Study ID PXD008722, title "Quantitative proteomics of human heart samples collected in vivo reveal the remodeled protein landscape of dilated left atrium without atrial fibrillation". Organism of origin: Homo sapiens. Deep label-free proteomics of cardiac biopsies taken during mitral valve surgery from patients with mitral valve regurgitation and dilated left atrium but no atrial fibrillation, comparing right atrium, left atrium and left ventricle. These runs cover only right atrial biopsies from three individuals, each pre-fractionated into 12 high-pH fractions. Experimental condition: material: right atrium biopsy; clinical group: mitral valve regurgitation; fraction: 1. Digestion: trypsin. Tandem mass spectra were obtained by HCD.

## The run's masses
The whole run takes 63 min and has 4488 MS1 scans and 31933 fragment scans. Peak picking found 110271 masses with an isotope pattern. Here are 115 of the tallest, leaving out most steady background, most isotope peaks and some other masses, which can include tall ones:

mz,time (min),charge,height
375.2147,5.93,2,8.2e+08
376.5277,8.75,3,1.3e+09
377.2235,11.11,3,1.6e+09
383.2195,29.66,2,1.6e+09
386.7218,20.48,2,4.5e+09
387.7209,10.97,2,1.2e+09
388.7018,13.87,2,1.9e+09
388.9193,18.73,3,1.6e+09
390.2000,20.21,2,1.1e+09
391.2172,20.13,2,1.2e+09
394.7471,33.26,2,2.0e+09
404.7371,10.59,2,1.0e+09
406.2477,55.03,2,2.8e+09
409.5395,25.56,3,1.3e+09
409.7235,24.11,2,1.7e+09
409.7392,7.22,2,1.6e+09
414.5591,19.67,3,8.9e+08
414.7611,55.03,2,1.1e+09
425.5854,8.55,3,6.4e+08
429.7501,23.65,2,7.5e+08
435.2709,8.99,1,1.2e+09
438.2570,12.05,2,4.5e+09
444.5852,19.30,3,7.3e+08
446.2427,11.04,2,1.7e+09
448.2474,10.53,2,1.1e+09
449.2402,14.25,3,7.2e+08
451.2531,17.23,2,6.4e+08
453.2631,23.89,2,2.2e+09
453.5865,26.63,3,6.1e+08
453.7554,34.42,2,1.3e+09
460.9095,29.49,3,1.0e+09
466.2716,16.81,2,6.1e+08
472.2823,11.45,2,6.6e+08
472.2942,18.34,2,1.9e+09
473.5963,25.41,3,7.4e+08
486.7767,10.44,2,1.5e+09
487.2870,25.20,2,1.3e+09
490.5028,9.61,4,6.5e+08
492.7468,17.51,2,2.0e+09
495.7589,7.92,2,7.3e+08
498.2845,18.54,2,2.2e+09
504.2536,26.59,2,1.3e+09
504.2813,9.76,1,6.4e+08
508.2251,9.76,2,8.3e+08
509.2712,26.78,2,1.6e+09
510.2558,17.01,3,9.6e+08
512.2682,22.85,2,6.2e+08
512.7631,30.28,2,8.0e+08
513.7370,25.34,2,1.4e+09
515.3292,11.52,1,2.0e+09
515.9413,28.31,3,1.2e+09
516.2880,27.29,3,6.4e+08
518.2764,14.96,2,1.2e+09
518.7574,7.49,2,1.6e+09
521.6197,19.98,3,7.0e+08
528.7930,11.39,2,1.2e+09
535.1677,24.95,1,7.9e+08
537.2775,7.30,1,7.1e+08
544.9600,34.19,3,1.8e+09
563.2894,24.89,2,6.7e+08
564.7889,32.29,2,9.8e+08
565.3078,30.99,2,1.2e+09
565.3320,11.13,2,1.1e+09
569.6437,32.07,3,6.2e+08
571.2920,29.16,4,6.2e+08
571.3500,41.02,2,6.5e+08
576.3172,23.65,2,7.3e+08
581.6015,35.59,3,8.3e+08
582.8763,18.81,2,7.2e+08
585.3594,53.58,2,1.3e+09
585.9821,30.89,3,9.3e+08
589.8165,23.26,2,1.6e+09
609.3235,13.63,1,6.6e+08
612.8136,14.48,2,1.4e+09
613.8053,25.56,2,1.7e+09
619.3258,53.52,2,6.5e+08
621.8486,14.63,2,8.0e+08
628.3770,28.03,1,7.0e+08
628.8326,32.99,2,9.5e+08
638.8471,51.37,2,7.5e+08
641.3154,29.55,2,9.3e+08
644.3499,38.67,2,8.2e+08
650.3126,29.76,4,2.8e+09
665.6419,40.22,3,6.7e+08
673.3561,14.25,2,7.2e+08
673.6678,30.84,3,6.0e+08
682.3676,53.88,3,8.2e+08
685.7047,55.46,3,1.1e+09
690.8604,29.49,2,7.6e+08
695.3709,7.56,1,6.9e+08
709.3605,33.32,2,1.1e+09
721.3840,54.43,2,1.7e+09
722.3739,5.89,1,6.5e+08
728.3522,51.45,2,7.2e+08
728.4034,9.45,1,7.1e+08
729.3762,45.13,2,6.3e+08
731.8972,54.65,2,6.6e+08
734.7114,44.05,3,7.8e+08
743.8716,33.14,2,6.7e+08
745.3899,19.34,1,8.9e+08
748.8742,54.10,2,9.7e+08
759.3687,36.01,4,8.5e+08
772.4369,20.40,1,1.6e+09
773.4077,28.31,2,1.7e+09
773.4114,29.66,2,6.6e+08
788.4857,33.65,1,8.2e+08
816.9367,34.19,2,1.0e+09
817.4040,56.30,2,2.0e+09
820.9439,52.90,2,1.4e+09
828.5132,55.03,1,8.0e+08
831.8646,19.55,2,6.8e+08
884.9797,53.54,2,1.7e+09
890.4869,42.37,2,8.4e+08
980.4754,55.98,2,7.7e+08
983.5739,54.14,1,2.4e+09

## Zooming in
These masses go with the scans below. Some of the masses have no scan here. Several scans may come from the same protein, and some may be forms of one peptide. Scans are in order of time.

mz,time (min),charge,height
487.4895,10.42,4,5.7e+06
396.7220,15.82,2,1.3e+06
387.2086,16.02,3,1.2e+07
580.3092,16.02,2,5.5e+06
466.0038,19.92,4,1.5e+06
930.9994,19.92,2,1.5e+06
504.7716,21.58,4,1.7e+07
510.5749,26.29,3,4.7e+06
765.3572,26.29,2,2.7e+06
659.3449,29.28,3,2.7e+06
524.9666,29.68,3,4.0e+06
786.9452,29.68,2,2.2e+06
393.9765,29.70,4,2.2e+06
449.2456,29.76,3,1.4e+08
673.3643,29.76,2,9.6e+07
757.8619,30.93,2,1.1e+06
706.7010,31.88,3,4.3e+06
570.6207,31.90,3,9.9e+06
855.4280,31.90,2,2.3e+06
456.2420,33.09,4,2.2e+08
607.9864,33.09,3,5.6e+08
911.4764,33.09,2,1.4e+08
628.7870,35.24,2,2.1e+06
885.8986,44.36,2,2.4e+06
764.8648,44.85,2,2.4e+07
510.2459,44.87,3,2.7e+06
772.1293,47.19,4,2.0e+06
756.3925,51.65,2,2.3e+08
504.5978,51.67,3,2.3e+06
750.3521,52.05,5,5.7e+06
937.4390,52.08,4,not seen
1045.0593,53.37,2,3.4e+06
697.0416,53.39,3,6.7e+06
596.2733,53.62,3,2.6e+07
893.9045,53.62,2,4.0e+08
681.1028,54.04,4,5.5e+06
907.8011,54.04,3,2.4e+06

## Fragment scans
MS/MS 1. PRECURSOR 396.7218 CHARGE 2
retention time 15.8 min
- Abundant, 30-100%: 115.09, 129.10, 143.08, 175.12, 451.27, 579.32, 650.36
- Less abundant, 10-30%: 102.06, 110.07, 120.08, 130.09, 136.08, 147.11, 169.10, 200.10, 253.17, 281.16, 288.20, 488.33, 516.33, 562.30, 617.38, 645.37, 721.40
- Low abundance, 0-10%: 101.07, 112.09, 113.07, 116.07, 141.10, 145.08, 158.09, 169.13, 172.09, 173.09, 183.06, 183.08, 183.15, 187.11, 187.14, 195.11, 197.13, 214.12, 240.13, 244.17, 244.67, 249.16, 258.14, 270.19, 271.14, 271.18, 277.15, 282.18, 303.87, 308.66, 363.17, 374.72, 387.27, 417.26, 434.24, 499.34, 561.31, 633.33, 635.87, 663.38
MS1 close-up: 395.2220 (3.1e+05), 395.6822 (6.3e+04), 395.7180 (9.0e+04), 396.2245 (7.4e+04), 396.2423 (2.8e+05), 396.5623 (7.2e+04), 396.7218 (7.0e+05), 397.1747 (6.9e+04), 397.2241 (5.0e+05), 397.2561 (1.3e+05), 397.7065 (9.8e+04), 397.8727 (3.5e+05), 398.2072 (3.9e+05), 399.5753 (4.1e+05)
Assigned peaks: 175.12 is y1 +R, 288.20 is y2 +L, 451.27 is y3 +Y, 579.32 is y4 +Q, 650.36 is y5 +A, 721.40 is y6 +A, 143.08 is b2 +AA, 214.12 is b3 +A, 158.09 is y1-NH3, 270.19 is y2-H2O, 271.18 is y2-NH3, 434.24 is y3-NH3, 561.31 is y4-H2O, 562.30 is y4-NH3, 633.33 is y5-NH3, 115.09 is a2, 200.10 is internal AQ, 249.16 is internal YL-CO, 271.14 is internal AAQ, 277.15 is internal YL, 363.17 is internal AQY, 101.07 is Imm-Q, 112.09 is Imm-R-NH3, 136.08 is Imm-Y
Interpretation: AAAQYLR, confident
From: Myosin-6 (MYH6, P13533)

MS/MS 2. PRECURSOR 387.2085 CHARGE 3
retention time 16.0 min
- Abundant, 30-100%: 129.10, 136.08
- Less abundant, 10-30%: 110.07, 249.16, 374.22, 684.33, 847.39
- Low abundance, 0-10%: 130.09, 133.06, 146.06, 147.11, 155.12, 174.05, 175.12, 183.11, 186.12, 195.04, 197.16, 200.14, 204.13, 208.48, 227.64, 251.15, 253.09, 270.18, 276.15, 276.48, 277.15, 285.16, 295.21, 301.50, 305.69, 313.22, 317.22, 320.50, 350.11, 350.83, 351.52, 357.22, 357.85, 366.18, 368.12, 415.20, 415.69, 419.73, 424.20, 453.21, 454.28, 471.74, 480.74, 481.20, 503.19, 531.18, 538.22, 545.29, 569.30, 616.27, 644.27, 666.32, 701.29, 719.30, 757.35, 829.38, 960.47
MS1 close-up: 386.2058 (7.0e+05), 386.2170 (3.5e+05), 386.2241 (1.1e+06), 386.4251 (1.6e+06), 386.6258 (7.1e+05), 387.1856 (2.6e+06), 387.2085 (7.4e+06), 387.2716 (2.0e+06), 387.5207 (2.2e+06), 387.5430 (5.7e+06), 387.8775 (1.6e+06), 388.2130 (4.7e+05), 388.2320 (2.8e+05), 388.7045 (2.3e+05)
Assigned peaks: 147.11 is y1 +K, 204.13 is y2 +G, 317.22 is y3 +L, 454.28 is y4 +H, 227.64 is y4++, 569.30 is y5 +N[Deamidated], 285.16 is y5++, 684.33 is y6 +D, 847.39 is y7 +Y, 424.20 is y7++, 960.47 is y8 +L, 480.74 is y8++, 200.14 is b2 +AK, 313.22 is b3 +L, 129.10 is y1-H2O, 130.09 is y1-NH3, 186.12 is y2-H2O, 666.32 is y6-H2O, 829.38 is y7-H2O, 415.20 is y7-H2O++, 415.69 is y7-NH3++, 471.74 is y8-H2O++, 183.11 is b2-NH3, 295.21 is b3-H2O, 249.16 is internal LY-CO, 251.15 is internal HL, 253.09 is internal N[Deamidated]H, 277.15 is internal LY, 366.18 is internal N[Deamidated]HL, 368.12 is internal DN[Deamidated]H, 481.20 is internal DN[Deamidated]HL, 531.18 is internal YDN[Deamidated]H, 110.07 is Imm-H, 136.08 is Imm-Y
Interpretation: AKLYDN[Deamidated]HLGK, confident
From: Myosin-6 (MYH6, P13533)

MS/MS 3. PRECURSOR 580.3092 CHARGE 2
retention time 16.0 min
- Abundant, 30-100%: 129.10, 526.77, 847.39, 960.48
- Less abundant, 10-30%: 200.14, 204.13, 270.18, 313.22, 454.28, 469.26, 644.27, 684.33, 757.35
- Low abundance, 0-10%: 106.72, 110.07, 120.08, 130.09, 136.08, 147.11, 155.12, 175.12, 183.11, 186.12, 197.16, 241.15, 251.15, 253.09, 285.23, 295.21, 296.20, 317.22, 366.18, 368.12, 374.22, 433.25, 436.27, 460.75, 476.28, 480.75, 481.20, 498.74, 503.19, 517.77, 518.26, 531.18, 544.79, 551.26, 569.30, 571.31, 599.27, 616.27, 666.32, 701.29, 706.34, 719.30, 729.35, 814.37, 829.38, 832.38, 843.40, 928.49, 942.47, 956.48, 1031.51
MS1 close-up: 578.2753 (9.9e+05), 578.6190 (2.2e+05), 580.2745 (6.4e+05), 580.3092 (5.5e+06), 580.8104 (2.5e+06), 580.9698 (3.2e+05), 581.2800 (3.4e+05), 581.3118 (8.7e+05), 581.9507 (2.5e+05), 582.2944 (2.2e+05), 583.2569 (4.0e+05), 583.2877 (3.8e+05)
Same neutral mass as scan 2, in a different charge state and at about the same time. The peaks in common include that scan's y2, y3, y4, y5, y6, y7, y8 and y8++.
Assigned peaks: 147.11 is y1 +K, 204.13 is y2 +G, 317.22 is y3 +L, 454.28 is y4 +H, 569.30 is y5 +N[Deamidated], 684.33 is y6 +D, 847.39 is y7 +Y, 960.48 is y8 +L, 480.75 is y8++, 544.79 is y9++ +K, 200.14 is b2 +AK, 313.22 is b3 +L, 476.28 is b4 +Y, 706.34 is b6 +DN[Deamidated], 843.40 is b7 +H, 956.48 is b8 +L, 129.10 is y1-H2O, 130.09 is y1-NH3, 186.12 is y2-H2O, 436.27 is y4-H2O, 666.32 is y6-H2O, 829.38 is y7-H2O, 942.47 is y8-H2O, 183.11 is b2-NH3, 295.21 is b3-H2O, 296.20 is b3-NH3, 498.74 is b9-NH3++, 285.23 is a3, 928.49 is a8, 251.15 is internal HL, 253.09 is internal N[Deamidated]H, 366.18 is internal N[Deamidated]HL, 368.12 is internal DN[Deamidated]H, 481.20 is internal DN[Deamidated]HL, 531.18 is internal YDN[Deamidated]H, 110.07 is Imm-H, 136.08 is Imm-Y
Interpretation: AKLYDN[Deamidated]HLGK, confident
From: Myosin-6 (MYH6, P13533)

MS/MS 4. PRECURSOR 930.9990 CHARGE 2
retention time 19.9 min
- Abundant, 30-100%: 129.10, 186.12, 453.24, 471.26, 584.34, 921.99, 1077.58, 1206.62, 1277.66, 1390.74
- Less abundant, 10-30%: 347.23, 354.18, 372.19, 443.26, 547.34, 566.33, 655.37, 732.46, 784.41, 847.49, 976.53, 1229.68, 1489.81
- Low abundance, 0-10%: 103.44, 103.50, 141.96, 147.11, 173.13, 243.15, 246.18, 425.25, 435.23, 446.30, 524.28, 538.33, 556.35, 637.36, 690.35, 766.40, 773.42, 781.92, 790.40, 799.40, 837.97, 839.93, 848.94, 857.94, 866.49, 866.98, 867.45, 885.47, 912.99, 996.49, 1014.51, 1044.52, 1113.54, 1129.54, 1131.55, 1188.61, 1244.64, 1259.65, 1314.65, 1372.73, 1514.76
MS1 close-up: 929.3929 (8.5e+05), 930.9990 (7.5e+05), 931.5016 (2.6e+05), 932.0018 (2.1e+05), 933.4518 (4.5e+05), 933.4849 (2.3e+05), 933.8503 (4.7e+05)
Assigned peaks: 147.11 is y1 +K, 246.18 is y2 +V, 347.23 is y3 +T, 446.30 is y4 +V, 547.34 is y5 +T, 732.46 is y7 +GK, 847.49 is y8 +N[Deamidated], 976.53 is y9 +E, 1077.58 is y10 +T, 1206.62 is y11 +E, 1277.66 is y12 +A, 1390.74 is y13 +I, 1489.81 is y14 +V, 837.97 is y16++ +GK, 372.19 is b4, 471.26 is b5 +V, 584.34 is b6 +I, 655.37 is b7 +A, 885.47 is b9 +ET, 1014.51 is b10 +E, 1129.54 is b11 +N[Deamidated], 1314.65 is b13 +GK, 1514.76 is b15 +TV, 857.94 is b17++ +TV, 129.10 is y1-H2O, 1188.61 is y11-H2O, 1259.65 is y12-H2O, 1372.73 is y13-H2O, 354.18 is b4-H2O, 453.24 is b5-H2O, 566.33 is b6-H2O, 637.36 is b7-H2O, 766.40 is b8-H2O, 867.45 is b9-H2O, 996.49 is b10-H2O, 799.40 is b16-H2O++, 848.94 is b17-H2O++, 443.26 is a5, 556.35 is a6, 921.99 is prec-H2O++, 186.12 is internal GK, 243.15 is internal GGK
Interpretation: EGGKVIAETEN[Deamidated]GKTVTVK, confident
From: Myosin-6 (MYH6, P13533)

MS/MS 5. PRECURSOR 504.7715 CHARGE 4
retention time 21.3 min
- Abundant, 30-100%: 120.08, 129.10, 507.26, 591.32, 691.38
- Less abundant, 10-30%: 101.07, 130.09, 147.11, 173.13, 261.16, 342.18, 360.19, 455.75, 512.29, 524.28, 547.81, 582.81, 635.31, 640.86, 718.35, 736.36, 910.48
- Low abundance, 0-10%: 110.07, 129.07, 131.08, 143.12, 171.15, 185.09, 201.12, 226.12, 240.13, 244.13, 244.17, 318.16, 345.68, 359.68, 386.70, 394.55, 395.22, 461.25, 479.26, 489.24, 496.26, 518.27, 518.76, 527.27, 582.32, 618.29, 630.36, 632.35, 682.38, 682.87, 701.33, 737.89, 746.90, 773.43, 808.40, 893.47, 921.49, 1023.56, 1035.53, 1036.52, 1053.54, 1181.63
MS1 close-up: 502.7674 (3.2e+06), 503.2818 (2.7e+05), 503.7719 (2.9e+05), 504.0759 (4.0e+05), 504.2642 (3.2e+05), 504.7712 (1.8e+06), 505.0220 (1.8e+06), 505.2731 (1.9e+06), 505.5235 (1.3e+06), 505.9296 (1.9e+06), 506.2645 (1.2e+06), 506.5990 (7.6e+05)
Assigned peaks: 147.11 is y1 +K, 261.16 is y2 +N, 131.08 is y2++, 773.43 is y6, 910.48 is y7 +H, 455.75 is y7++, 1023.56 is y8 +L, 512.29 is y8++, 547.81 is y9++ +A, 1181.63 is y10 +S, 591.32 is y10++, 394.55 is y10+++, 640.86 is y11++ +V, 691.38 is y12++ +T, 360.19 is b4, 507.26 is b5 +F, 635.31 is b6 +Q, 318.16 is b6++, 736.36 is b7 +T, 129.10 is y1-H2O, 130.09 is y1-NH3, 244.13 is y2-NH3, 582.32 is y10-H2O++, 582.81 is y10-NH3++, 632.35 is y11-NH3++, 682.38 is y12-H2O++, 682.87 is y12-NH3++, 746.90 is y13-NH3++, 342.18 is b4-H2O, 489.24 is b5-H2O, 618.29 is b6-NH3, 718.35 is b7-H2O, 359.68 is b7-H2O++, 479.26 is a5, 173.13 is internal TV-CO, 201.12 is internal TV, 101.07 is Imm-Q, 110.07 is Imm-H, 120.08 is Imm-F
Interpretation: KGSSFQTVSALHRENLNK, confident
From: Myosin-6 (MYH6, P13533) (or a close relative)

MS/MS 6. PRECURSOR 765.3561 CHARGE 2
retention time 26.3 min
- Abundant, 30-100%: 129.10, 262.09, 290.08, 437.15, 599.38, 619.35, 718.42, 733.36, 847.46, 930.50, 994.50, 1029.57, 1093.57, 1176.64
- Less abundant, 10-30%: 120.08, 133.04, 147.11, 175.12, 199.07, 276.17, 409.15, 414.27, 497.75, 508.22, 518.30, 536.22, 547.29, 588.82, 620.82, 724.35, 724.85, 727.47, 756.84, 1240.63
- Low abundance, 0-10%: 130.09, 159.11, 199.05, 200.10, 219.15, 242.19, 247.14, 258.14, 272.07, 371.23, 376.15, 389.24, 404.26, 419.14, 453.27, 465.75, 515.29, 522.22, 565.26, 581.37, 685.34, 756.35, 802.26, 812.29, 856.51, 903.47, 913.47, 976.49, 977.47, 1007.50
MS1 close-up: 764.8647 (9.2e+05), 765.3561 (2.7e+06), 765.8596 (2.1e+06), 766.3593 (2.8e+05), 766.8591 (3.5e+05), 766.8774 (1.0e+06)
Assigned peaks: 175.12 is y1 +R, 276.17 is y2 +T, 404.26 is y3 +K, 518.30 is y4 +N, 619.35 is y5 +T, 718.42 is y6 +V, 847.46 is y7 +E, 994.50 is y8 +M[Oxidation], 497.75 is y8++, 1093.57 is y9 +V, 547.29 is y9++, 1240.63 is y10 +F, 620.82 is y10++, 685.34 is y11++ +E, 290.08 is b2 +C[Carbamidomethyl]E, 437.15 is b3 +F, 536.22 is b4 +V, 812.29 is b6 +M[Oxidation]E, 930.50 is y8-CH4SO, 976.49 is y8-H2O, 977.47 is y8-NH3, 465.75 is y8-CH4SO++, 1029.57 is y9-CH4SO, 515.29 is y9-CH4SO++, 1176.64 is y10-CH4SO, 588.82 is y10-CH4SO++, 272.07 is b2-H2O, 419.14 is b3-H2O, 133.04 is a1, 262.09 is a2, 409.15 is a3, 508.22 is a4, 733.36 is prec-CH4SO++, 756.35 is prec-H2O++, 756.84 is prec-NH3++, 219.15 is internal FV-CO, 247.14 is internal FV, 376.15 is internal VM[Oxidation]E, 120.08 is Imm-F
Interpretation: C[Carbamidomethyl]EFVM[Oxidation]EVTNKTR, confident
From: UTP--glucose-1-phosphate uridylyltransferase (UGP2, Q16851)

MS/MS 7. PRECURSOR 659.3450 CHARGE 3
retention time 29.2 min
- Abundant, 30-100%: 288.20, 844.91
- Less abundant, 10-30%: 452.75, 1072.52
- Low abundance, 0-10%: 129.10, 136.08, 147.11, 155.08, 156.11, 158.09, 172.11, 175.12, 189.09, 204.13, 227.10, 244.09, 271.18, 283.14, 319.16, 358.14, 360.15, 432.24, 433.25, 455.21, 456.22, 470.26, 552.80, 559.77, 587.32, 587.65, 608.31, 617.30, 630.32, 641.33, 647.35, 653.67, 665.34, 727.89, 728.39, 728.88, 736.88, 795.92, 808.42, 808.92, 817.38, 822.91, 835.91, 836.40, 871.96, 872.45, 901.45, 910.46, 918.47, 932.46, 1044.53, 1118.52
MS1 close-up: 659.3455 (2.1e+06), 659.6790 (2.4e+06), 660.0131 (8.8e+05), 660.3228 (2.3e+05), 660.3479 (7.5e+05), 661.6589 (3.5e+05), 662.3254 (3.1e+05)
Assigned peaks: 175.12 is y1 +R, 288.20 is y2 +I, 647.35 is y5 +PFD, 452.75 is y7++ +TR, 552.80 is y9++ +AQ[Deamidated], 587.32 is y14+++, 630.32 is b5, 872.45 is b7 +LE, 1072.52 is b9 +AQ[Deamidated], 665.34 is b11++ +TR, 844.91 is b14++ +PFD, 901.45 is b15++ +I, 158.09 is y1-NH3, 271.18 is y2-NH3, 608.31 is y10-H2O++, 871.96 is y14-NH3++, 835.91 is b14-H2O++, 836.40 is b14-NH3++, 189.09 is a2, 1044.53 is a9, 653.67 is prec-NH3+++, 360.15 is internal PFD, 587.65 is y14+++ isotope
Interpretation: SEKERLEAQ[Deamidated]TRPFDIR, fairly confident
From: Myosin-6 (MYH6, P13533)

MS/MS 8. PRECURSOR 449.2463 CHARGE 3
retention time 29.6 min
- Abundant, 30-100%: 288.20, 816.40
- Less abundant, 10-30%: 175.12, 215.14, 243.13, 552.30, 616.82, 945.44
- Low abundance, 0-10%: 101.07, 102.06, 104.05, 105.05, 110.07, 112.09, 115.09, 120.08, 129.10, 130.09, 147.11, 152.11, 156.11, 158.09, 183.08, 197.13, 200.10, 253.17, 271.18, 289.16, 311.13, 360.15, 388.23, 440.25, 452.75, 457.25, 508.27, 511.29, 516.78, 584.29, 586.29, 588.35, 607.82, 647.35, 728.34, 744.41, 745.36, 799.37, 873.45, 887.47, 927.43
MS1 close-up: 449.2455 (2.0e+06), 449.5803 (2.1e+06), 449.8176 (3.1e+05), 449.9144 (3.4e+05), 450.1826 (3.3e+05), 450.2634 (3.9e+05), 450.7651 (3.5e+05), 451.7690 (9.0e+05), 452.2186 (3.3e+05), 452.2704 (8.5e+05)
Against scan 7, the neutral mass is about 630.30 Da lighter. Shared peaks include scan 7's y1, y2, y5 and y7++.
Assigned peaks: 175.12 is y1 +R, 288.20 is y2 +I, 647.35 is y5 +PFD, 452.75 is y7++ +TR, 516.78 is y8++ +Q, 552.30 is y9++ +A, 616.82 is y10++ +E, 243.13 is b2 +LE, 158.09 is y1-NH3, 271.18 is y2-NH3, 887.47 is y7-NH3, 508.27 is y8-NH3++, 607.82 is y10-H2O++, 215.14 is a2, 200.10 is internal AQ, 360.15 is internal PFD, 457.25 is internal AQTR, 101.07 is Imm-Q, 102.06 is Imm-E, 112.09 is Imm-R-NH3, 120.08 is Imm-F
Interpretation: LEAQTRPFDIR, confident
From: Myosin-6 (MYH6, P13533)

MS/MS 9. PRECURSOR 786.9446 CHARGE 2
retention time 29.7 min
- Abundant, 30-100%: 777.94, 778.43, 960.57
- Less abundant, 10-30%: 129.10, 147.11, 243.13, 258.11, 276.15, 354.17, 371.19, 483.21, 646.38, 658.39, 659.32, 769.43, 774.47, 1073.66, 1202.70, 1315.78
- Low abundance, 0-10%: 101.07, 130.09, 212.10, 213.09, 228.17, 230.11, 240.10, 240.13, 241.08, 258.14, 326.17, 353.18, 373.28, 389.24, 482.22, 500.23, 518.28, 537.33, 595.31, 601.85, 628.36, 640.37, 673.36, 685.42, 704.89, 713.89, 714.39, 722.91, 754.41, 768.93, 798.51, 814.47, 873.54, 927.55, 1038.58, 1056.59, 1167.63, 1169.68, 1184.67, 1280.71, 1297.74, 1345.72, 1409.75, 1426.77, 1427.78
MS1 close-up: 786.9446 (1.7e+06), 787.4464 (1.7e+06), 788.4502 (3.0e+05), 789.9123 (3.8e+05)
Assigned peaks: 147.11 is y1 +K, 276.15 is y2 +E, 389.24 is y3 +L, 518.28 is y4 +E, 646.38 is y5 +K, 774.47 is y6 +K, 873.54 is y7 +V, 960.57 is y8 +S, 1073.66 is y9 +L, 537.33 is y9++, 1202.70 is y10 +E, 601.85 is y10++, 1315.78 is y11 +L, 658.39 is y11++, 722.91 is y12++ +E, 258.11 is b2 +QE, 371.19 is b3 +L, 500.23 is b4 +E, 1297.74 is b11, 1426.77 is b12 +E, 713.89 is b12++, 129.10 is y1-H2O, 130.09 is y1-NH3, 258.14 is y2-H2O, 628.36 is y5-H2O, 240.10 is b2-H2O, 241.08 is b2-NH3, 353.18 is b3-H2O, 354.17 is b3-NH3, 482.22 is b4-H2O, 483.21 is b4-NH3, 595.31 is b5-H2O, 1038.58 is b9-NH3, 1167.63 is b10-NH3, 1280.71 is b11-NH3, 640.37 is b11-H2O++, 1409.75 is b12-NH3, 704.89 is b12-H2O++, 101.07 is a1, 230.11 is a2, 777.94 is prec-H2O++, 778.43 is prec-NH3++, 228.17 is internal VK, 243.13 is internal EL, 1427.78 is b12 isotope
Interpretation: QELELSVKKELEK, confident
From: UTP--glucose-1-phosphate uridylyltransferase (UGP2, Q16851)

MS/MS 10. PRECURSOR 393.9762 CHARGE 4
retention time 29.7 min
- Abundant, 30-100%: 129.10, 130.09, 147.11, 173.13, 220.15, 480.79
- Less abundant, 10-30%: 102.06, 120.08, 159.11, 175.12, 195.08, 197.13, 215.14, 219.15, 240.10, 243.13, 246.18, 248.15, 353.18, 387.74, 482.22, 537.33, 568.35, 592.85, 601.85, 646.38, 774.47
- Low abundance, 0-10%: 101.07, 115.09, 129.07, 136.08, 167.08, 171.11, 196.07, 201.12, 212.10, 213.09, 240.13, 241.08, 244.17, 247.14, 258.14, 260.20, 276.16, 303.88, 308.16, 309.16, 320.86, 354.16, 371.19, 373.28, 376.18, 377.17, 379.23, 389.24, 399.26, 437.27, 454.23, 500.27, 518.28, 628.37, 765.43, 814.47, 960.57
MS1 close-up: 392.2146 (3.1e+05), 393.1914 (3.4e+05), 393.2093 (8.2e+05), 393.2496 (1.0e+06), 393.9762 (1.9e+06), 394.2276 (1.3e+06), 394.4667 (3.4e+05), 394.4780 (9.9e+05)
The same neutral mass as scan 9, at another charge and at about the same time. Shared peaks include scan 9's y2, y3, y4, y5, y6, y8, y9++ and y10++.
Assigned peaks: 147.11 is y1 +K, 276.16 is y2 +E, 389.24 is y3 +L, 518.28 is y4 +E, 646.38 is y5 +K, 774.47 is y6 +K, 387.74 is y6++, 437.27 is y7++ +V, 960.57 is y8 +S, 480.79 is y8++, 320.86 is y8+++, 537.33 is y9++ +L, 601.85 is y10++ +E, 371.19 is b3 +QEL, 129.10 is y1-H2O, 130.09 is y1-NH3, 258.14 is y2-H2O, 500.27 is y4-H2O, 628.37 is y5-H2O, 379.23 is y6-NH3++, 592.85 is y10-H2O++, 240.10 is b2-H2O, 241.08 is b2-NH3, 353.18 is b3-H2O, 354.16 is b3-NH3, 482.22 is b4-H2O, 101.07 is a1, 173.13 is internal LS-CO, 201.12 is internal LS, 215.14 is internal EL-CO, 243.13 is internal EL, 102.06 is Imm-E
Interpretation: QELELSVKKELEK, confident
From: UTP--glucose-1-phosphate uridylyltransferase (UGP2, Q16851)

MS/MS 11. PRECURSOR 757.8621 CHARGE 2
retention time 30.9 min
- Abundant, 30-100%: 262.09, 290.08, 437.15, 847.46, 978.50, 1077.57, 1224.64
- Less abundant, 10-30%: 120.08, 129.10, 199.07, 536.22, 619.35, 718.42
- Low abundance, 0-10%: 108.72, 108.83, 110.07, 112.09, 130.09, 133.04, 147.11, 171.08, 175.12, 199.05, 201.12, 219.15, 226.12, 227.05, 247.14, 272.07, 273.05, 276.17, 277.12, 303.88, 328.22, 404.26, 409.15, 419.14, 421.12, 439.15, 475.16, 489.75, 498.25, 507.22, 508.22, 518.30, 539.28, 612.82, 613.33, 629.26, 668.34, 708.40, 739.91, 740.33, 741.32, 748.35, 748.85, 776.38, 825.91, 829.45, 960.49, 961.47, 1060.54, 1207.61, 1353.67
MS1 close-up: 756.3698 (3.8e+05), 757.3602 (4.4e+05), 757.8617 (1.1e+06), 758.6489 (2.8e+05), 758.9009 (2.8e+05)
Assigned peaks: 175.12 is y1 +R, 276.17 is y2 +T, 404.26 is y3 +K, 518.30 is y4 +N, 619.35 is y5 +T, 718.42 is y6 +V, 847.46 is y7 +E, 978.50 is y8 +M, 489.75 is y8++, 1077.57 is y9 +V, 539.28 is y9++, 1224.64 is y10 +F, 612.82 is y10++, 1353.67 is y11 +E, 290.08 is b2 +C[Carbamidomethyl]E, 437.15 is b3 +F, 536.22 is b4 +V, 829.45 is y7-H2O, 960.49 is y8-H2O, 961.47 is y8-NH3, 1060.54 is y9-NH3, 1207.61 is y10-NH3, 668.34 is y11-H2O++, 272.07 is b2-H2O, 419.14 is b3-H2O, 133.04 is a1, 262.09 is a2, 409.15 is a3, 508.22 is a4, 748.35 is prec-H2O++, 748.85 is prec-NH3++, 201.12 is internal VT, 219.15 is internal FV-CO, 247.14 is internal FV, 277.12 is internal EF, 507.22 is internal EFVM, 112.09 is Imm-R-NH3, 120.08 is Imm-F, 613.33 is y10++ isotope
Interpretation: C[Carbamidomethyl]EFVMEVTNKTR isolated at M+1, confident
From: UTP--glucose-1-phosphate uridylyltransferase (UGP2, Q16851)

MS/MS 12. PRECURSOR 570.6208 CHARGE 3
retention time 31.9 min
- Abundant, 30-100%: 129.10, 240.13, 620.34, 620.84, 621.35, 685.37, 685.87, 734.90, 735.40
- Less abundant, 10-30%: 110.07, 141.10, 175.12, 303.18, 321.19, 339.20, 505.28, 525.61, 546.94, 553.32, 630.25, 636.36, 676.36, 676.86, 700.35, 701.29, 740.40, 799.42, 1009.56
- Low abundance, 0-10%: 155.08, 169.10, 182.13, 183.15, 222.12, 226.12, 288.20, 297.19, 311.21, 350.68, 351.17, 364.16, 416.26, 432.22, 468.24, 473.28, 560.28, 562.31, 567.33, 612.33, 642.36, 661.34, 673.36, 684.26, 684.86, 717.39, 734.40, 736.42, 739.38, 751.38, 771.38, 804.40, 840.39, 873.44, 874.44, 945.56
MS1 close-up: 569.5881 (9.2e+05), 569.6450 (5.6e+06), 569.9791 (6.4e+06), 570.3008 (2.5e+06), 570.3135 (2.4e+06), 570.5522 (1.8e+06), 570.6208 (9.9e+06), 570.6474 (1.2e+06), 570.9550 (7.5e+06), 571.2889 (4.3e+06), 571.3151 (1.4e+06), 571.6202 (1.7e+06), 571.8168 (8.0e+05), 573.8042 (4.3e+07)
Assigned peaks: 175.12 is y1 +R, 288.20 is y2 +L, 416.26 is y3 +Q, 553.32 is y4 +H, 700.35 is y5 +M[Oxidation], 350.68 is y5++, 799.42 is y6 +V, 1009.56 is y8 +PL, 505.28 is y8++, 562.31 is y9++ +N, 771.38 is y13++, 546.94 is y14+++ +P, 169.10 is b2 +AP, 226.12 is b3 +G, 701.29 is b7, 636.36 is y5-CH4SO, 945.56 is y8-CH4SO, 473.28 is y8-CH4SO++, 739.38 is y13-CH4SO++, 684.26 is b7-NH3, 141.10 is a2, 110.07 is Imm-H
Interpretation: APGVM[Oxidation]DNPLVM[Oxidation]HQLR, confident
From: Myosin-6 (MYH6, P13533)

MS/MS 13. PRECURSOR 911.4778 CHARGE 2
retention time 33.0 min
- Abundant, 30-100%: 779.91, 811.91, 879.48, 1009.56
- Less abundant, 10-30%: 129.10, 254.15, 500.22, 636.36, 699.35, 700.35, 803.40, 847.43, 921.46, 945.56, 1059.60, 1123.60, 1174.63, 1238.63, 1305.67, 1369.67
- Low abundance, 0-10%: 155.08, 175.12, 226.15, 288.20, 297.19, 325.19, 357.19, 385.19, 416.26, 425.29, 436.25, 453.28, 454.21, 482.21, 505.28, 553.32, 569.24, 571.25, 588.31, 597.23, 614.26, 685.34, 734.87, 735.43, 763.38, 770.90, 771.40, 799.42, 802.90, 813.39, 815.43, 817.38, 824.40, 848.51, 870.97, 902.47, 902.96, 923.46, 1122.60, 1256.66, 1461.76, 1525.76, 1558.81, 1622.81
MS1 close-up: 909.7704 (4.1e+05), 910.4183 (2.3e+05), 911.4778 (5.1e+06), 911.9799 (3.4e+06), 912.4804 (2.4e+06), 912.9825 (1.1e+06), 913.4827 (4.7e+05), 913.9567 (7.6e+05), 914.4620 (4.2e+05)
Relative to scan 12, this peptide measures about 112.10 Da heavier. Shared peaks include scan 12's y1, y2, y3, y4, y5, y6, y8 and y8++. Moved by the same mass: that scan's b7 to 813.39 (b8 here).
Assigned peaks: 175.12 is y1 +R, 288.20 is y2 +L, 416.26 is y3 +Q, 553.32 is y4 +H, 700.35 is y5 +M[Oxidation], 799.42 is y6 +V, 1009.56 is y8 +PL, 505.28 is y8++, 1123.60 is y9 +N, 1238.63 is y10 +D, 1369.67 is y11 +M, 685.34 is y11++, 734.87 is y12++ +V, 1525.76 is y13 +G, 763.38 is y13++, 1622.81 is y14 +P, 811.91 is y14++, 847.43 is y15++ +A, 297.19 is b3 +KAP, 453.28 is b5 +GV, 699.35 is b7 +MD, 813.39 is b8 +N, 1122.60 is b11 +PLV, 636.36 is y5-CH4SO, 735.43 is y6-CH4SO, 848.51 is y7-CH4SO, 945.56 is y8-CH4SO, 1059.60 is y9-CH4SO, 1174.63 is y10-CH4SO, 1305.67 is y11-CH4SO, 1461.76 is y13-CH4SO, 1558.81 is y14-CH4SO, 779.91 is y14-CH4SO++, 802.90 is y14-H2O++, 803.40 is y14-NH3++, 815.43 is y15-CH4SO++, 436.25 is b5-NH3, 425.29 is a5, 879.48 is prec-CH4SO++, 902.47 is prec-H2O++, 902.96 is prec-NH3++, 155.08 is internal PG, 254.15 is internal PGV, 325.19 is internal NPL, 385.19 is internal PGVM, 500.22 is internal PGVMD, 614.26 is internal PGVMDN
Interpretation: KAPGVMDNPLVM[Oxidation]HQLR, confident
From: Myosin-6 (MYH6, P13533)

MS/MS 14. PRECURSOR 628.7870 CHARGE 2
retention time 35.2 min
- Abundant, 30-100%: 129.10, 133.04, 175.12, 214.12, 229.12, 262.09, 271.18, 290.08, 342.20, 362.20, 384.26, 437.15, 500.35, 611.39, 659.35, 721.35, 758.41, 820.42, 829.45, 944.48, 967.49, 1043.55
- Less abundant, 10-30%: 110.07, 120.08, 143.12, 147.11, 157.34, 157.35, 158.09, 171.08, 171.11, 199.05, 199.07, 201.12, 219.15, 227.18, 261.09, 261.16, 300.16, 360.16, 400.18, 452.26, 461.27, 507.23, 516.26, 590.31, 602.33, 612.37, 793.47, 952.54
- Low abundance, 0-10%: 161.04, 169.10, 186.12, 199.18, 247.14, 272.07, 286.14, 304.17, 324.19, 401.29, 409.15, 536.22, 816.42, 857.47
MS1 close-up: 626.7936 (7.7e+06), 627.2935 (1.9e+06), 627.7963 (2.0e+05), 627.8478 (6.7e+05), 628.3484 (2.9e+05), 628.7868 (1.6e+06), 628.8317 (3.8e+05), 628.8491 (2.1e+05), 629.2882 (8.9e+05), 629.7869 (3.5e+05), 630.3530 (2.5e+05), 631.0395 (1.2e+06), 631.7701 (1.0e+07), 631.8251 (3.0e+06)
Relative to scan 6, the neutral mass is about 273.14 Da lighter. Recurring here: that scan's b2, b3 and b4. Moved by the same mass: scan 6's y8 to 721.35 (y6 here), y9 to 820.42 (y7 here), y10 to 967.49 (y8 here).
Assigned peaks: 147.11 is y1 +K, 261.16 is y2 +N, 362.20 is y3 +T, 461.27 is y4 +V, 590.31 is y5 +E, 721.35 is y6 +M, 820.42 is y7 +V, 967.49 is y8 +F, 290.08 is b2 +C[Carbamidomethyl]E, 437.15 is b3 +F, 536.22 is b4 +V, 129.10 is y1-H2O, 272.07 is b2-H2O, 133.04 is a1, 262.09 is a2, 409.15 is a3, 360.16 is internal VME, 507.23 is internal EFVM, 120.08 is Imm-F
Interpretation: C[Carbamidomethyl]EFVMEVTNK, confident
From: UTP--glucose-1-phosphate uridylyltransferase (UGP2, Q16851)
Probably co-isolated: VNVDAVGGEALGR/2 at m/z 628.83, with 175.12 is y1, 214.12 is b2, 602.33 is y6, 659.35 is y7, 758.41 is y8, 829.45 is y9, 944.48 is y10, 1043.55 is y11

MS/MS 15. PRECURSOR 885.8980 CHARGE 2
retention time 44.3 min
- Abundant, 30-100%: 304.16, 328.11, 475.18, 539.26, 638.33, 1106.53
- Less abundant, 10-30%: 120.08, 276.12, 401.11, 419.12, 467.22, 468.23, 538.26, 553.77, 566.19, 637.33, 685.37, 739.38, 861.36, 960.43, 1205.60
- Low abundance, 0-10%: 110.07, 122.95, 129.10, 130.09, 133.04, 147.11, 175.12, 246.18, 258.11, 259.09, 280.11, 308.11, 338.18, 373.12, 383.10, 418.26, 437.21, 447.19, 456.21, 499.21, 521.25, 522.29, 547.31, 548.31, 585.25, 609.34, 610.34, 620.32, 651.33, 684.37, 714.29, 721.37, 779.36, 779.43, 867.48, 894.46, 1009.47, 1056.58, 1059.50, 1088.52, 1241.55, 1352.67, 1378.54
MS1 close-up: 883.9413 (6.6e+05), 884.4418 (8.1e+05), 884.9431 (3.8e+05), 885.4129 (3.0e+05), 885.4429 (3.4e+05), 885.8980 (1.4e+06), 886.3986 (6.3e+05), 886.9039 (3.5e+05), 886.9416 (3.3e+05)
Assigned peaks: 147.11 is y1 +K, 246.18 is y2 +V, 522.29 is y4 +EF, 651.33 is y5 +E, 779.43 is y6 +K, 894.46 is y7 +D, 1009.47 is y8 +D, 1106.53 is y9 +P, 553.77 is y9++, 1205.60 is y10 +V, 1352.67 is y11 +F, 259.09 is b2 +[Formyl]-TE, 419.12 is b3 +C[Carbamidomethyl], 566.19 is b4 +F, 1378.54 is b11, 129.10 is y1-H2O, 130.09 is y1-NH3, 1088.52 is y9-H2O, 401.11 is b3-H2O, 328.11 is internal PDD, 456.21 is internal PDDK, 585.25 is internal PDDKE, 714.29 is internal PDDKEE, 120.08 is Imm-F, 133.04 is Imm-C(cam)
Interpretation: [Formyl]-TEC[Carbamidomethyl]FVPDDKEEFVK, fairly confident
From: Myosin-6 (MYH6, P13533)

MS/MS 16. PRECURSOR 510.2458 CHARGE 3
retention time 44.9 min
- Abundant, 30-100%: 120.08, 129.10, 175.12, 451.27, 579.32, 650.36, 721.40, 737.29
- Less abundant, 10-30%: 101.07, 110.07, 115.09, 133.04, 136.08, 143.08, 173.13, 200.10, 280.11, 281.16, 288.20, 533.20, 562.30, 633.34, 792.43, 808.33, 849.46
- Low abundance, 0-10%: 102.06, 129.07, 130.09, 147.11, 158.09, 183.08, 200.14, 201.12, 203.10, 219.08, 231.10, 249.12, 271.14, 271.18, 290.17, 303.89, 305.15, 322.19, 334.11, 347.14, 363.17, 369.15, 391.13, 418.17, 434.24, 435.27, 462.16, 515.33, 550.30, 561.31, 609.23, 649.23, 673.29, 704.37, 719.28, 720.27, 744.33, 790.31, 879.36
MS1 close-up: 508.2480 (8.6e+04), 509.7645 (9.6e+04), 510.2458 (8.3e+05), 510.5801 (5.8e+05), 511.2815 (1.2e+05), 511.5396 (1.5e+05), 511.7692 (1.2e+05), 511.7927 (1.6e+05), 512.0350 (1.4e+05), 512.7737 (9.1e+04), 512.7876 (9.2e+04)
Against scan 1, this peptide measures about 736.29 Da heavier. Shared peaks include that scan's y1, y2, y3, y4, y5 and y6. Shifted by that mass: that scan's b2 to 879.36 (b9 here).
Assigned peaks: 175.12 is y1 +R, 288.20 is y2 +L, 451.27 is y3 +Y, 579.32 is y4 +Q, 290.17 is y4++, 650.36 is y5 +A, 721.40 is y6 +A, 792.43 is y7 +A, 849.46 is y8 +G, 200.10 is b2 +AQ, 347.14 is b3 +M[Oxidation], 418.17 is b4 +A, 533.20 is b5 +D, 737.29 is b7 +FG, 808.33 is b8 +A, 879.36 is b9 +A, 158.09 is y1-NH3, 271.18 is y2-NH3, 434.24 is y3-NH3, 561.31 is y4-H2O, 562.30 is y4-NH3, 633.34 is y5-NH3, 704.37 is y6-NH3, 183.08 is b2-NH3, 673.29 is b7-CH4SO, 719.28 is b7-H2O, 720.27 is b7-NH3, 744.33 is b8-CH4SO, 790.31 is b8-H2O, 115.09 is internal AA-CO, 129.07 is internal GA, 143.08 is internal AA, 219.08 is internal M[Oxidation]A, 271.14 is internal AAQ, 334.11 is internal M[Oxidation]AD, 363.17 is internal AQY, 462.16 is internal QM[Oxidation]AD, 101.07 is Imm-Q, 120.08 is Imm-F, 136.08 is Imm-Y
Interpretation: AQM[Oxidation]ADFGAAAQYLR, confident
From: Myosin-6 (MYH6, P13533)

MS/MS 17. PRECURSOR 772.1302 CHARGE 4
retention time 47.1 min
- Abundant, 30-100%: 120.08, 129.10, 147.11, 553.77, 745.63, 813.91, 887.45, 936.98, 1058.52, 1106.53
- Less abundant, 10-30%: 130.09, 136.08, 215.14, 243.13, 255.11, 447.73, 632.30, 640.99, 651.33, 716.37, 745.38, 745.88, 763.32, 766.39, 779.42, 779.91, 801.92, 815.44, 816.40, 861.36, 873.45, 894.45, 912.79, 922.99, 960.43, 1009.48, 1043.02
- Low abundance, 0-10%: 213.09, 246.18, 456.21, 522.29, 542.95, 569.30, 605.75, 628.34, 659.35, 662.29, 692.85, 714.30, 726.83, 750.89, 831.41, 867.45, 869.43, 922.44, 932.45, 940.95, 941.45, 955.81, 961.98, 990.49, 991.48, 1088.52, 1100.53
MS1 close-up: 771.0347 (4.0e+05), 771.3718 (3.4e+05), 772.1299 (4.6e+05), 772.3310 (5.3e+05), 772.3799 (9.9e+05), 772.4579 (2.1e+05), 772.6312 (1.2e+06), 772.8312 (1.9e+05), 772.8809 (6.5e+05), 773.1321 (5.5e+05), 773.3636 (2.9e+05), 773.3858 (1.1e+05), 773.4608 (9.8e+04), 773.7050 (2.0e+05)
Assigned peaks: none made
Interpretation: unknown

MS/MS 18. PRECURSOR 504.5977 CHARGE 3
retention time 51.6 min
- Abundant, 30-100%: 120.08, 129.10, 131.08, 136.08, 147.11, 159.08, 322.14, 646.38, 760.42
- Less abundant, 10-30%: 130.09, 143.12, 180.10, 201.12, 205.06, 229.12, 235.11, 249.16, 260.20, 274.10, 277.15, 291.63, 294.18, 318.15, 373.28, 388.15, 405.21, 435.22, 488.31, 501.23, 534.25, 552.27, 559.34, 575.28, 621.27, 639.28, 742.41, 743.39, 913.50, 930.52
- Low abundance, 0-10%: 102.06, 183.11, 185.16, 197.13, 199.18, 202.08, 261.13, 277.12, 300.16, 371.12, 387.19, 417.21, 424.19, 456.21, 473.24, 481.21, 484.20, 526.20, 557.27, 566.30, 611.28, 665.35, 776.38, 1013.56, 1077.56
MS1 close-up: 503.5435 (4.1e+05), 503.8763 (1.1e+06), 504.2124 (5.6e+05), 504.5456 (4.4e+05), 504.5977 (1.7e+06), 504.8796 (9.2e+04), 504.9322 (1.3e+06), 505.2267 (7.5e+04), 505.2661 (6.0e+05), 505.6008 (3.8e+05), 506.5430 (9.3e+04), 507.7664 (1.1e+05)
Assigned peaks: 147.11 is y1 +K, 260.20 is y2 +L, 373.28 is y3 +L, 488.31 is y4 +D, 559.34 is y5 +A, 646.38 is y6 +S, 760.42 is y7 +N, 930.52 is y9 +GL, 1077.56 is y10 +M[Oxidation], 159.08 is b2 +SA, 322.14 is b3 +Y, 435.22 is b4 +L, 639.28 is b6 +M[Oxidation]G, 129.10 is y1-H2O, 130.09 is y1-NH3, 742.41 is y7-H2O, 743.39 is y7-NH3, 913.50 is y9-NH3, 1013.56 is y10-CH4SO, 417.21 is b4-H2O, 575.28 is b6-CH4SO, 621.27 is b6-H2O, 131.08 is a2, 611.28 is a6, 201.12 is internal DL-CO, 202.08 is internal NS, 205.06 is internal M[Oxidation]G, 229.12 is internal DL, 235.11 is internal AY, 249.16 is internal YL-CO, 261.13 is internal LM[Oxidation], 274.10 is internal SAD, 277.15 is internal YL, 300.16 is internal ADL, 318.15 is internal LM[Oxidation]G, 387.19 is internal SADL, 388.15 is internal NSAD, 424.19 is internal YLM[Oxidation], 481.21 is internal YLM[Oxidation]G, 136.08 is Imm-Y
Interpretation: SAYLM[Oxidation]GLNSADLLK, confident
From: Myosin-6 (MYH6, P13533) (or a close relative)

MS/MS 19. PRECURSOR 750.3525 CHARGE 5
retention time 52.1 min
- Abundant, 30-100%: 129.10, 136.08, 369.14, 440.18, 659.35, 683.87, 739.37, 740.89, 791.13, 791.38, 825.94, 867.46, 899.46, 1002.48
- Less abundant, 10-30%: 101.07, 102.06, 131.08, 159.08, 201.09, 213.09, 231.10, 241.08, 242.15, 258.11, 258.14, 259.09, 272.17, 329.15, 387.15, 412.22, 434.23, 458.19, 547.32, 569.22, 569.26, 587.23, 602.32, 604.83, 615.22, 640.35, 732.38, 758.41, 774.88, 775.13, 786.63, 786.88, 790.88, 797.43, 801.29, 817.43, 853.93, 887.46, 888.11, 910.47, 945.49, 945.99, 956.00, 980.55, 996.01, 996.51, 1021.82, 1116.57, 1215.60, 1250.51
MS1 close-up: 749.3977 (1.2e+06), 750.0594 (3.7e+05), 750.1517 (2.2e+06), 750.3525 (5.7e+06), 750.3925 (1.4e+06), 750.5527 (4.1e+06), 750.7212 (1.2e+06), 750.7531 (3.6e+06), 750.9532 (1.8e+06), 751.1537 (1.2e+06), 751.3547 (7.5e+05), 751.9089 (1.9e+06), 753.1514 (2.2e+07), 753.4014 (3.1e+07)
Assigned peaks: 272.17 is y2 +PR, 569.26 is y4 +C[Carbamidomethyl]H, 739.37 is y6 +GL, 867.46 is y7 +K, 434.23 is y7++, 980.55 is y8 +L, 547.32 is y9++ +L, 604.83 is y10++ +D, 640.35 is y11++ +A, 683.87 is y12++ +S, 740.89 is y13++ +N, 797.43 is y14++ +L, 825.94 is y15++ +G, 899.46 is y16++ +M[Oxidation], 956.00 is y17++ +L, 1116.57 is y20++ +SAY, 1021.82 is y28+++, 259.09 is b2 +EE, 387.15 is b3 +Q, 458.19 is b4 +A, 587.23 is b5 +E, 732.38 is y13-NH3++, 817.43 is y15-NH3++, 241.08 is b2-H2O, 369.14 is b3-H2O, 440.18 is b4-H2O, 569.22 is b5-H2O, 102.06 is a1, 231.10 is a2, 131.08 is internal GT-CO, 159.08 is internal GT, 201.09 is internal AE, 213.09 is internal PD, 258.11 is internal EQ, 329.15 is internal EQA, 615.22 is internal PDGTED, 101.07 is Imm-Q, 136.08 is Imm-Y
Interpretation: EEQAEPDGTEDADKSAYLM[Oxidation]GLNSADLLKGLC[Carbamidomethyl]HPR isolated at M+1, confident
From: Myosin-6 (MYH6, P13533)

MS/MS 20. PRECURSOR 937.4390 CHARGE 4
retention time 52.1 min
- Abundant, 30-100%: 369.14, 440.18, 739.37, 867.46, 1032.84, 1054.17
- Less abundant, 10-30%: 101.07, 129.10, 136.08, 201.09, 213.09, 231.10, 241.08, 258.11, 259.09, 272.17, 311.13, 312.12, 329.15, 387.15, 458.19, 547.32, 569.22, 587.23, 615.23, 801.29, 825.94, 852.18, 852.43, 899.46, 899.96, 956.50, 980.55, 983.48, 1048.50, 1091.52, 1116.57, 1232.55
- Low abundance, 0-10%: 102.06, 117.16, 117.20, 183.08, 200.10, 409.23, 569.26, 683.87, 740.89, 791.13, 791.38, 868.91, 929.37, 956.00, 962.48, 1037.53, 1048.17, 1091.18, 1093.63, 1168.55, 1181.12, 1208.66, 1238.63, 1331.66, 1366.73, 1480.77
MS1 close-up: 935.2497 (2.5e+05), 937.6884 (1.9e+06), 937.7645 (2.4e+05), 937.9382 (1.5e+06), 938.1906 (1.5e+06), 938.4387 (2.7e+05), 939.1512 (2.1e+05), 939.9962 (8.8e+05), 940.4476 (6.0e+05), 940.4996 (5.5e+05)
Assigned peaks: 272.17 is y2 +PR, 409.23 is y3 +H, 569.26 is y4 +C[Carbamidomethyl], 739.37 is y6 +GL, 867.46 is y7 +K, 980.55 is y8 +L, 1093.63 is y9 +L, 547.32 is y9++, 1208.66 is y10 +D, 1366.73 is y12 +SA, 683.87 is y12++, 1480.77 is y13 +N, 740.89 is y13++, 825.94 is y15++ +GL, 899.46 is y16++ +M[Oxidation], 956.00 is y17++ +L, 1037.53 is y18++ +Y, 1116.57 is y20++ +SA, 983.48 is y27+++, 1054.17 is y29+++ +PD, 259.09 is b2 +EE, 387.15 is b3 +Q, 458.19 is b4 +A, 587.23 is b5 +E, 241.08 is b2-H2O, 369.14 is b3-H2O, 440.18 is b4-H2O, 569.22 is b5-H2O, 102.06 is a1, 231.10 is a2, 183.08 is internal AE-H2O, 200.10 is internal QA, 201.09 is internal AE, 213.09 is internal PD, 258.11 is internal EQ, 311.13 is internal EQA-H2O, 329.15 is internal EQA, 615.23 is internal PDGTED, 101.07 is Imm-Q, 136.08 is Imm-Y, 899.96 is y16++ isotope, 956.50 is y17++ isotope
Interpretation: EEQAEPDGTEDADKSAYLM[Oxidation]GLNSADLLKGLC[Carbamidomethyl]HPR, confident
From: Myosin-6 (MYH6, P13533)

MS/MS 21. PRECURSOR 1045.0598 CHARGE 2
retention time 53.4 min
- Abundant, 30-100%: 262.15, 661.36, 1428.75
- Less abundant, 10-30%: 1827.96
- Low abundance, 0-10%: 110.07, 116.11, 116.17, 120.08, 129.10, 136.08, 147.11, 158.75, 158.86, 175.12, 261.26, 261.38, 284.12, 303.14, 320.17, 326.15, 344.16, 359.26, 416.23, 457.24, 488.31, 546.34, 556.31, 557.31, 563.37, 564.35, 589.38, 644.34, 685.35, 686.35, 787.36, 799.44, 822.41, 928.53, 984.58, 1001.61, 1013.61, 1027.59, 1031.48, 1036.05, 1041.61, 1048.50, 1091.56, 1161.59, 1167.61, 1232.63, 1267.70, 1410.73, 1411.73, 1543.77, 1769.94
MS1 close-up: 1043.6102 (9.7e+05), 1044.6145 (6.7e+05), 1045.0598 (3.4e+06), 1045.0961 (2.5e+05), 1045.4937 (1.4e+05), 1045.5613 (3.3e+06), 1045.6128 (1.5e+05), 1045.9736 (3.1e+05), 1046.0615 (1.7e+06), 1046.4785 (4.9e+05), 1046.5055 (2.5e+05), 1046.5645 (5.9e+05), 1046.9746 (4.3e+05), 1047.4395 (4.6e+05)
Assigned peaks: 175.12 is y1 +R, 262.15 is y2 +S, 822.41 is y7, 1048.50 is y9 +PE, 1161.59 is y10 +I, 1232.63 is y11 +A, 1428.75 is y13 +PV, 1543.77 is y14 +N[Deamidated], 1769.94 is y16 +IL, 320.17 is b2 +YR, 546.34 is b4 +IL, 661.36 is b5 +N[Deamidated], 928.53 is b8 +PVA, 1041.61 is b9 +I, 1267.70 is b11 +PE, 1827.96 is b16, 1031.48 is y9-NH3, 1410.73 is y13-H2O, 1411.73 is y13-NH3, 303.14 is b2-NH3, 416.23 is b3-NH3, 644.34 is b5-NH3, 1013.61 is a9, 1036.05 is prec-H2O++, 284.12 is internal PEG, 120.08 is Imm-F, 136.08 is Imm-Y
Interpretation: YRILN[Deamidated]PVAIPEGQFIDSR, confident
From: Myosin-6 (MYH6, P13533)

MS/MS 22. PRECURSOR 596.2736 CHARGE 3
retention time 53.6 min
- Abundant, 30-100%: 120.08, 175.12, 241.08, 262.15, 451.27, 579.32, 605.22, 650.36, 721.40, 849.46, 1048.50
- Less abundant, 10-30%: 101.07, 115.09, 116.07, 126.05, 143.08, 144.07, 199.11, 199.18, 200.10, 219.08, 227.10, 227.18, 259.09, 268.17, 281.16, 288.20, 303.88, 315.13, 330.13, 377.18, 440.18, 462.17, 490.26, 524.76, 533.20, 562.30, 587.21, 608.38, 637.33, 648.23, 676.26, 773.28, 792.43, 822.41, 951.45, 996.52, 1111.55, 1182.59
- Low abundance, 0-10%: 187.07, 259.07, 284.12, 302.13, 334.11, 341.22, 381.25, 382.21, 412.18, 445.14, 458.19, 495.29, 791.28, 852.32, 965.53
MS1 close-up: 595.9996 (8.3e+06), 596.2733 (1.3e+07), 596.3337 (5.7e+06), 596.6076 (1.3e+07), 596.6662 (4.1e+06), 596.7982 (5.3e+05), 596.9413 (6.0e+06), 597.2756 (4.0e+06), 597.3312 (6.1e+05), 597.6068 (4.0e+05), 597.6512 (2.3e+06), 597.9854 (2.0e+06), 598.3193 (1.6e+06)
Relative to scan 16, the neutral mass is about 258.08 Da heavier. Recurring here: scan 16's y1, y2, y3, y4, y5, y6, y7 and y8. Shifted by that mass: scan 16's b2 to 458.19 (b4 here), b3 to 605.22 (b5 here), b4 to 676.26 (b6 here), b5 to 791.28 (b7 here).
Assigned peaks: 175.12 is y1 +R, 288.20 is y2 +L, 451.27 is y3 +Y, 579.32 is y4 +Q, 650.36 is y5 +A, 721.40 is y6 +A, 792.43 is y7 +A, 849.46 is y8 +G, 996.52 is y9 +F, 1111.55 is y10 +D, 1182.59 is y11 +A, 144.07 is b1 +[Acetyl]-T, 259.09 is b2 +D, 330.13 is b3 +A, 458.19 is b4 +Q, 605.22 is b5 +M[Oxidation], 676.26 is b6 +A, 791.28 is b7 +D, 562.30 is y4-NH3, 241.08 is b2-H2O, 440.18 is b4-H2O, 587.21 is b5-H2O, 773.28 is b7-H2O, 116.07 is a1, 302.13 is a3, 115.09 is internal AA-CO, 143.08 is internal AA, 187.07 is internal DA, 200.10 is internal AQ, 219.08 is internal M[Oxidation]A, 315.13 is internal DAQ, 334.11 is internal M[Oxidation]AD, 462.17 is internal DAQM[Oxidation], 101.07 is Imm-Q, 120.08 is Imm-F
Interpretation: [Acetyl]-TDAQM[Oxidation]ADFGAAAQYLR, confident
From: Myosin-6 (MYH6, P13533)

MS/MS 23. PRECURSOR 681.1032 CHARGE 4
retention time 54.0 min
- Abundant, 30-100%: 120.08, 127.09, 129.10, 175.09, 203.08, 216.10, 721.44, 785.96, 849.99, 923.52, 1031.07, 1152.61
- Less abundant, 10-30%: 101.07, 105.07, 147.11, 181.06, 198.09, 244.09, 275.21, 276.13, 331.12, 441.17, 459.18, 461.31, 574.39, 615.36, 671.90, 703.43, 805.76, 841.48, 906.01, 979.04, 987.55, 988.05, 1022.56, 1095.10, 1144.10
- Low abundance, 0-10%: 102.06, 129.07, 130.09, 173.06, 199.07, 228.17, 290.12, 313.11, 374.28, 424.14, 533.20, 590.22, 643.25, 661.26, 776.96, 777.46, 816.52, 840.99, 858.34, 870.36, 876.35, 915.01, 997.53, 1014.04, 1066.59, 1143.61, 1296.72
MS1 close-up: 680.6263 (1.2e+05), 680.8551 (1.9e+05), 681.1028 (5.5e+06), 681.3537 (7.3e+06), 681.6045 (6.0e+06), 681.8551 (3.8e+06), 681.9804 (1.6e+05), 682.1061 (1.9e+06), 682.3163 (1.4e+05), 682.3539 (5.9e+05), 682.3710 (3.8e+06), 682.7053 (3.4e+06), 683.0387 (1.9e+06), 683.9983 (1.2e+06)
Assigned peaks: 147.11 is y1 +K, 275.21 is y2 +K, 374.28 is y3 +V, 461.31 is y4 +S, 574.39 is y5 +L, 703.43 is y6 +E, 816.52 is y7 +L, 615.36 is y10++ +RQE, 671.90 is y11++ +I, 721.44 is y12++ +V, 785.96 is y13++ +E, 849.99 is y14++ +Q, 923.52 is y15++ +F, 987.55 is y16++ +Q, 1031.07 is y17++ +S, 1066.59 is y18++ +A, 1095.10 is y19++ +G, 1152.61 is y20++ +D, 203.08 is b2 +AM, 290.12 is b3 +S, 533.20 is b5 +QD, 590.22 is b6 +G, 661.26 is b7 +A, 876.35 is b9 +SQ, 129.10 is y1-H2O, 130.09 is y1-NH3, 776.96 is y13-H2O++, 840.99 is y14-H2O++, 841.48 is y14-NH3++, 915.01 is y15-NH3++, 979.04 is y16-NH3++, 1022.56 is y17-NH3++, 1143.61 is y20-H2O++, 1144.10 is y20-NH3++, 643.25 is b7-H2O, 858.34 is b9-H2O, 175.09 is a2, 129.07 is internal GA, 173.06 is internal DG, 198.09 is internal SQ-H2O, 216.10 is internal SQ, 228.17 is internal VK, 244.09 is internal QD, 276.13 is internal QF, 313.11 is internal SQD-H2O, 331.12 is internal SQD, 101.07 is Imm-Q, 102.06 is Imm-E, 120.08 is Imm-F, 777.46 is y13-H2O++ isotope, 988.05 is y16++ isotope
Interpretation: AMSQDGASQFQEVIRQELELSVKK, confident
From: UTP--glucose-1-phosphate uridylyltransferase (UGP2, Q16851)

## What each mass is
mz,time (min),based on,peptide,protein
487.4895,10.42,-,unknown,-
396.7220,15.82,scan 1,AAAQYLR,MYH6
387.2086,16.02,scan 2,AKLYDN[Deamidated]HLGK,MYH6
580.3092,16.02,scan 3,AKLYDN[Deamidated]HLGK,MYH6
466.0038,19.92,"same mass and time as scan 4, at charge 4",EGGKVIAETEN[Deamidated]GKTVTVK,MYH6
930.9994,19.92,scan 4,EGGKVIAETEN[Deamidated]GKTVTVK,MYH6
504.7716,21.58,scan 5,KGSSFQTVSALHRENLNK,MYH6 (or a close relative)
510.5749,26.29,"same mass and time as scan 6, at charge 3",C[Carbamidomethyl]EFVM[Oxidation]EVTNKTR,UGP2
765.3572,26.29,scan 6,C[Carbamidomethyl]EFVM[Oxidation]EVTNKTR,UGP2
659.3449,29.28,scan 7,SEKERLEAQ[Deamidated]TRPFDIR,MYH6
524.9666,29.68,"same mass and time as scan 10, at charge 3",QELELSVKKELEK,UGP2
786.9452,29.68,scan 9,QELELSVKKELEK,UGP2
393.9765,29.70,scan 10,QELELSVKKELEK,UGP2
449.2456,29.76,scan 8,LEAQTRPFDIR,MYH6
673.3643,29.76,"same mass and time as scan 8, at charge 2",LEAQTRPFDIR,MYH6
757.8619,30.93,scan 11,C[Carbamidomethyl]EFVMEVTNKTR isolated at M+1,UGP2
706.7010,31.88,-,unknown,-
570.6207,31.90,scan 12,APGVM[Oxidation]DNPLVM[Oxidation]HQLR,MYH6
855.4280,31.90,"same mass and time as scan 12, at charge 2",APGVM[Oxidation]DNPLVM[Oxidation]HQLR,MYH6
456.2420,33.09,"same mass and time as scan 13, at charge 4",KAPGVMDNPLVM[Oxidation]HQLR,MYH6
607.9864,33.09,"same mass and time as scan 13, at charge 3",KAPGVMDNPLVM[Oxidation]HQLR,MYH6
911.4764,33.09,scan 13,KAPGVMDNPLVM[Oxidation]HQLR,MYH6
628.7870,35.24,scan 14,C[Carbamidomethyl]EFVMEVTNK,UGP2
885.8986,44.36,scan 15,[Formyl]-TEC[Carbamidomethyl]FVPDDKEEFVK,MYH6
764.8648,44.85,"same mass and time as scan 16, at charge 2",AQM[Oxidation]ADFGAAAQYLR,MYH6
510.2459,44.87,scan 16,AQM[Oxidation]ADFGAAAQYLR,MYH6
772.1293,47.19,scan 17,unknown,-
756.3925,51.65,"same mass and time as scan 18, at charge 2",SAYLM[Oxidation]GLNSADLLK,MYH6 (or a close relative)
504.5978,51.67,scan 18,SAYLM[Oxidation]GLNSADLLK,MYH6 (or a close relative)
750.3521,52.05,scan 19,EEQAEPDGTEDADKSAYLM[Oxidation]GLNSADLLKGLC[Carbamidomethyl]HPR isolated at M+1,MYH6
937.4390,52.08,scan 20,EEQAEPDGTEDADKSAYLM[Oxidation]GLNSADLLKGLC[Carbamidomethyl]HPR,MYH6
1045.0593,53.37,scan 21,YRILN[Deamidated]PVAIPEGQFIDSR,MYH6
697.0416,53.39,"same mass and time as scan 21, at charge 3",YRILN[Deamidated]PVAIPEGQFIDSR,MYH6
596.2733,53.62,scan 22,[Acetyl]-TDAQM[Oxidation]ADFGAAAQYLR,MYH6
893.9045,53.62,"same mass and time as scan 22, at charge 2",[Acetyl]-TDAQM[Oxidation]ADFGAAAQYLR,MYH6
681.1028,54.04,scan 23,AMSQDGASQFQEVIRQELELSVKK,UGP2
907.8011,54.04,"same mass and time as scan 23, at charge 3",AMSQDGASQFQEVIRQELELSVKK,UGP2

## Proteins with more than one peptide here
- Scans 1, 2, 3, 4, 5, 7, 8, 12, 13, 15, 16, 18, 19, 20, 21 and 22: 14 peptides of Myosin-6 (MYH6, P13533). These scans cover residues 2-17, 19-48, 55-72, 371-404, 551-560, 642-659, 681-696 and 724-741 of its 1939 residues. 2 of the peptides could also come from a close relative.
- Scans 6, 9, 10, 11, 14 and 23: 4 peptides of UTP--glucose-1-phosphate uridylyltransferase (UGP2, Q16851). These scans cover residues 11-38 and 276-287 of its 508 residues.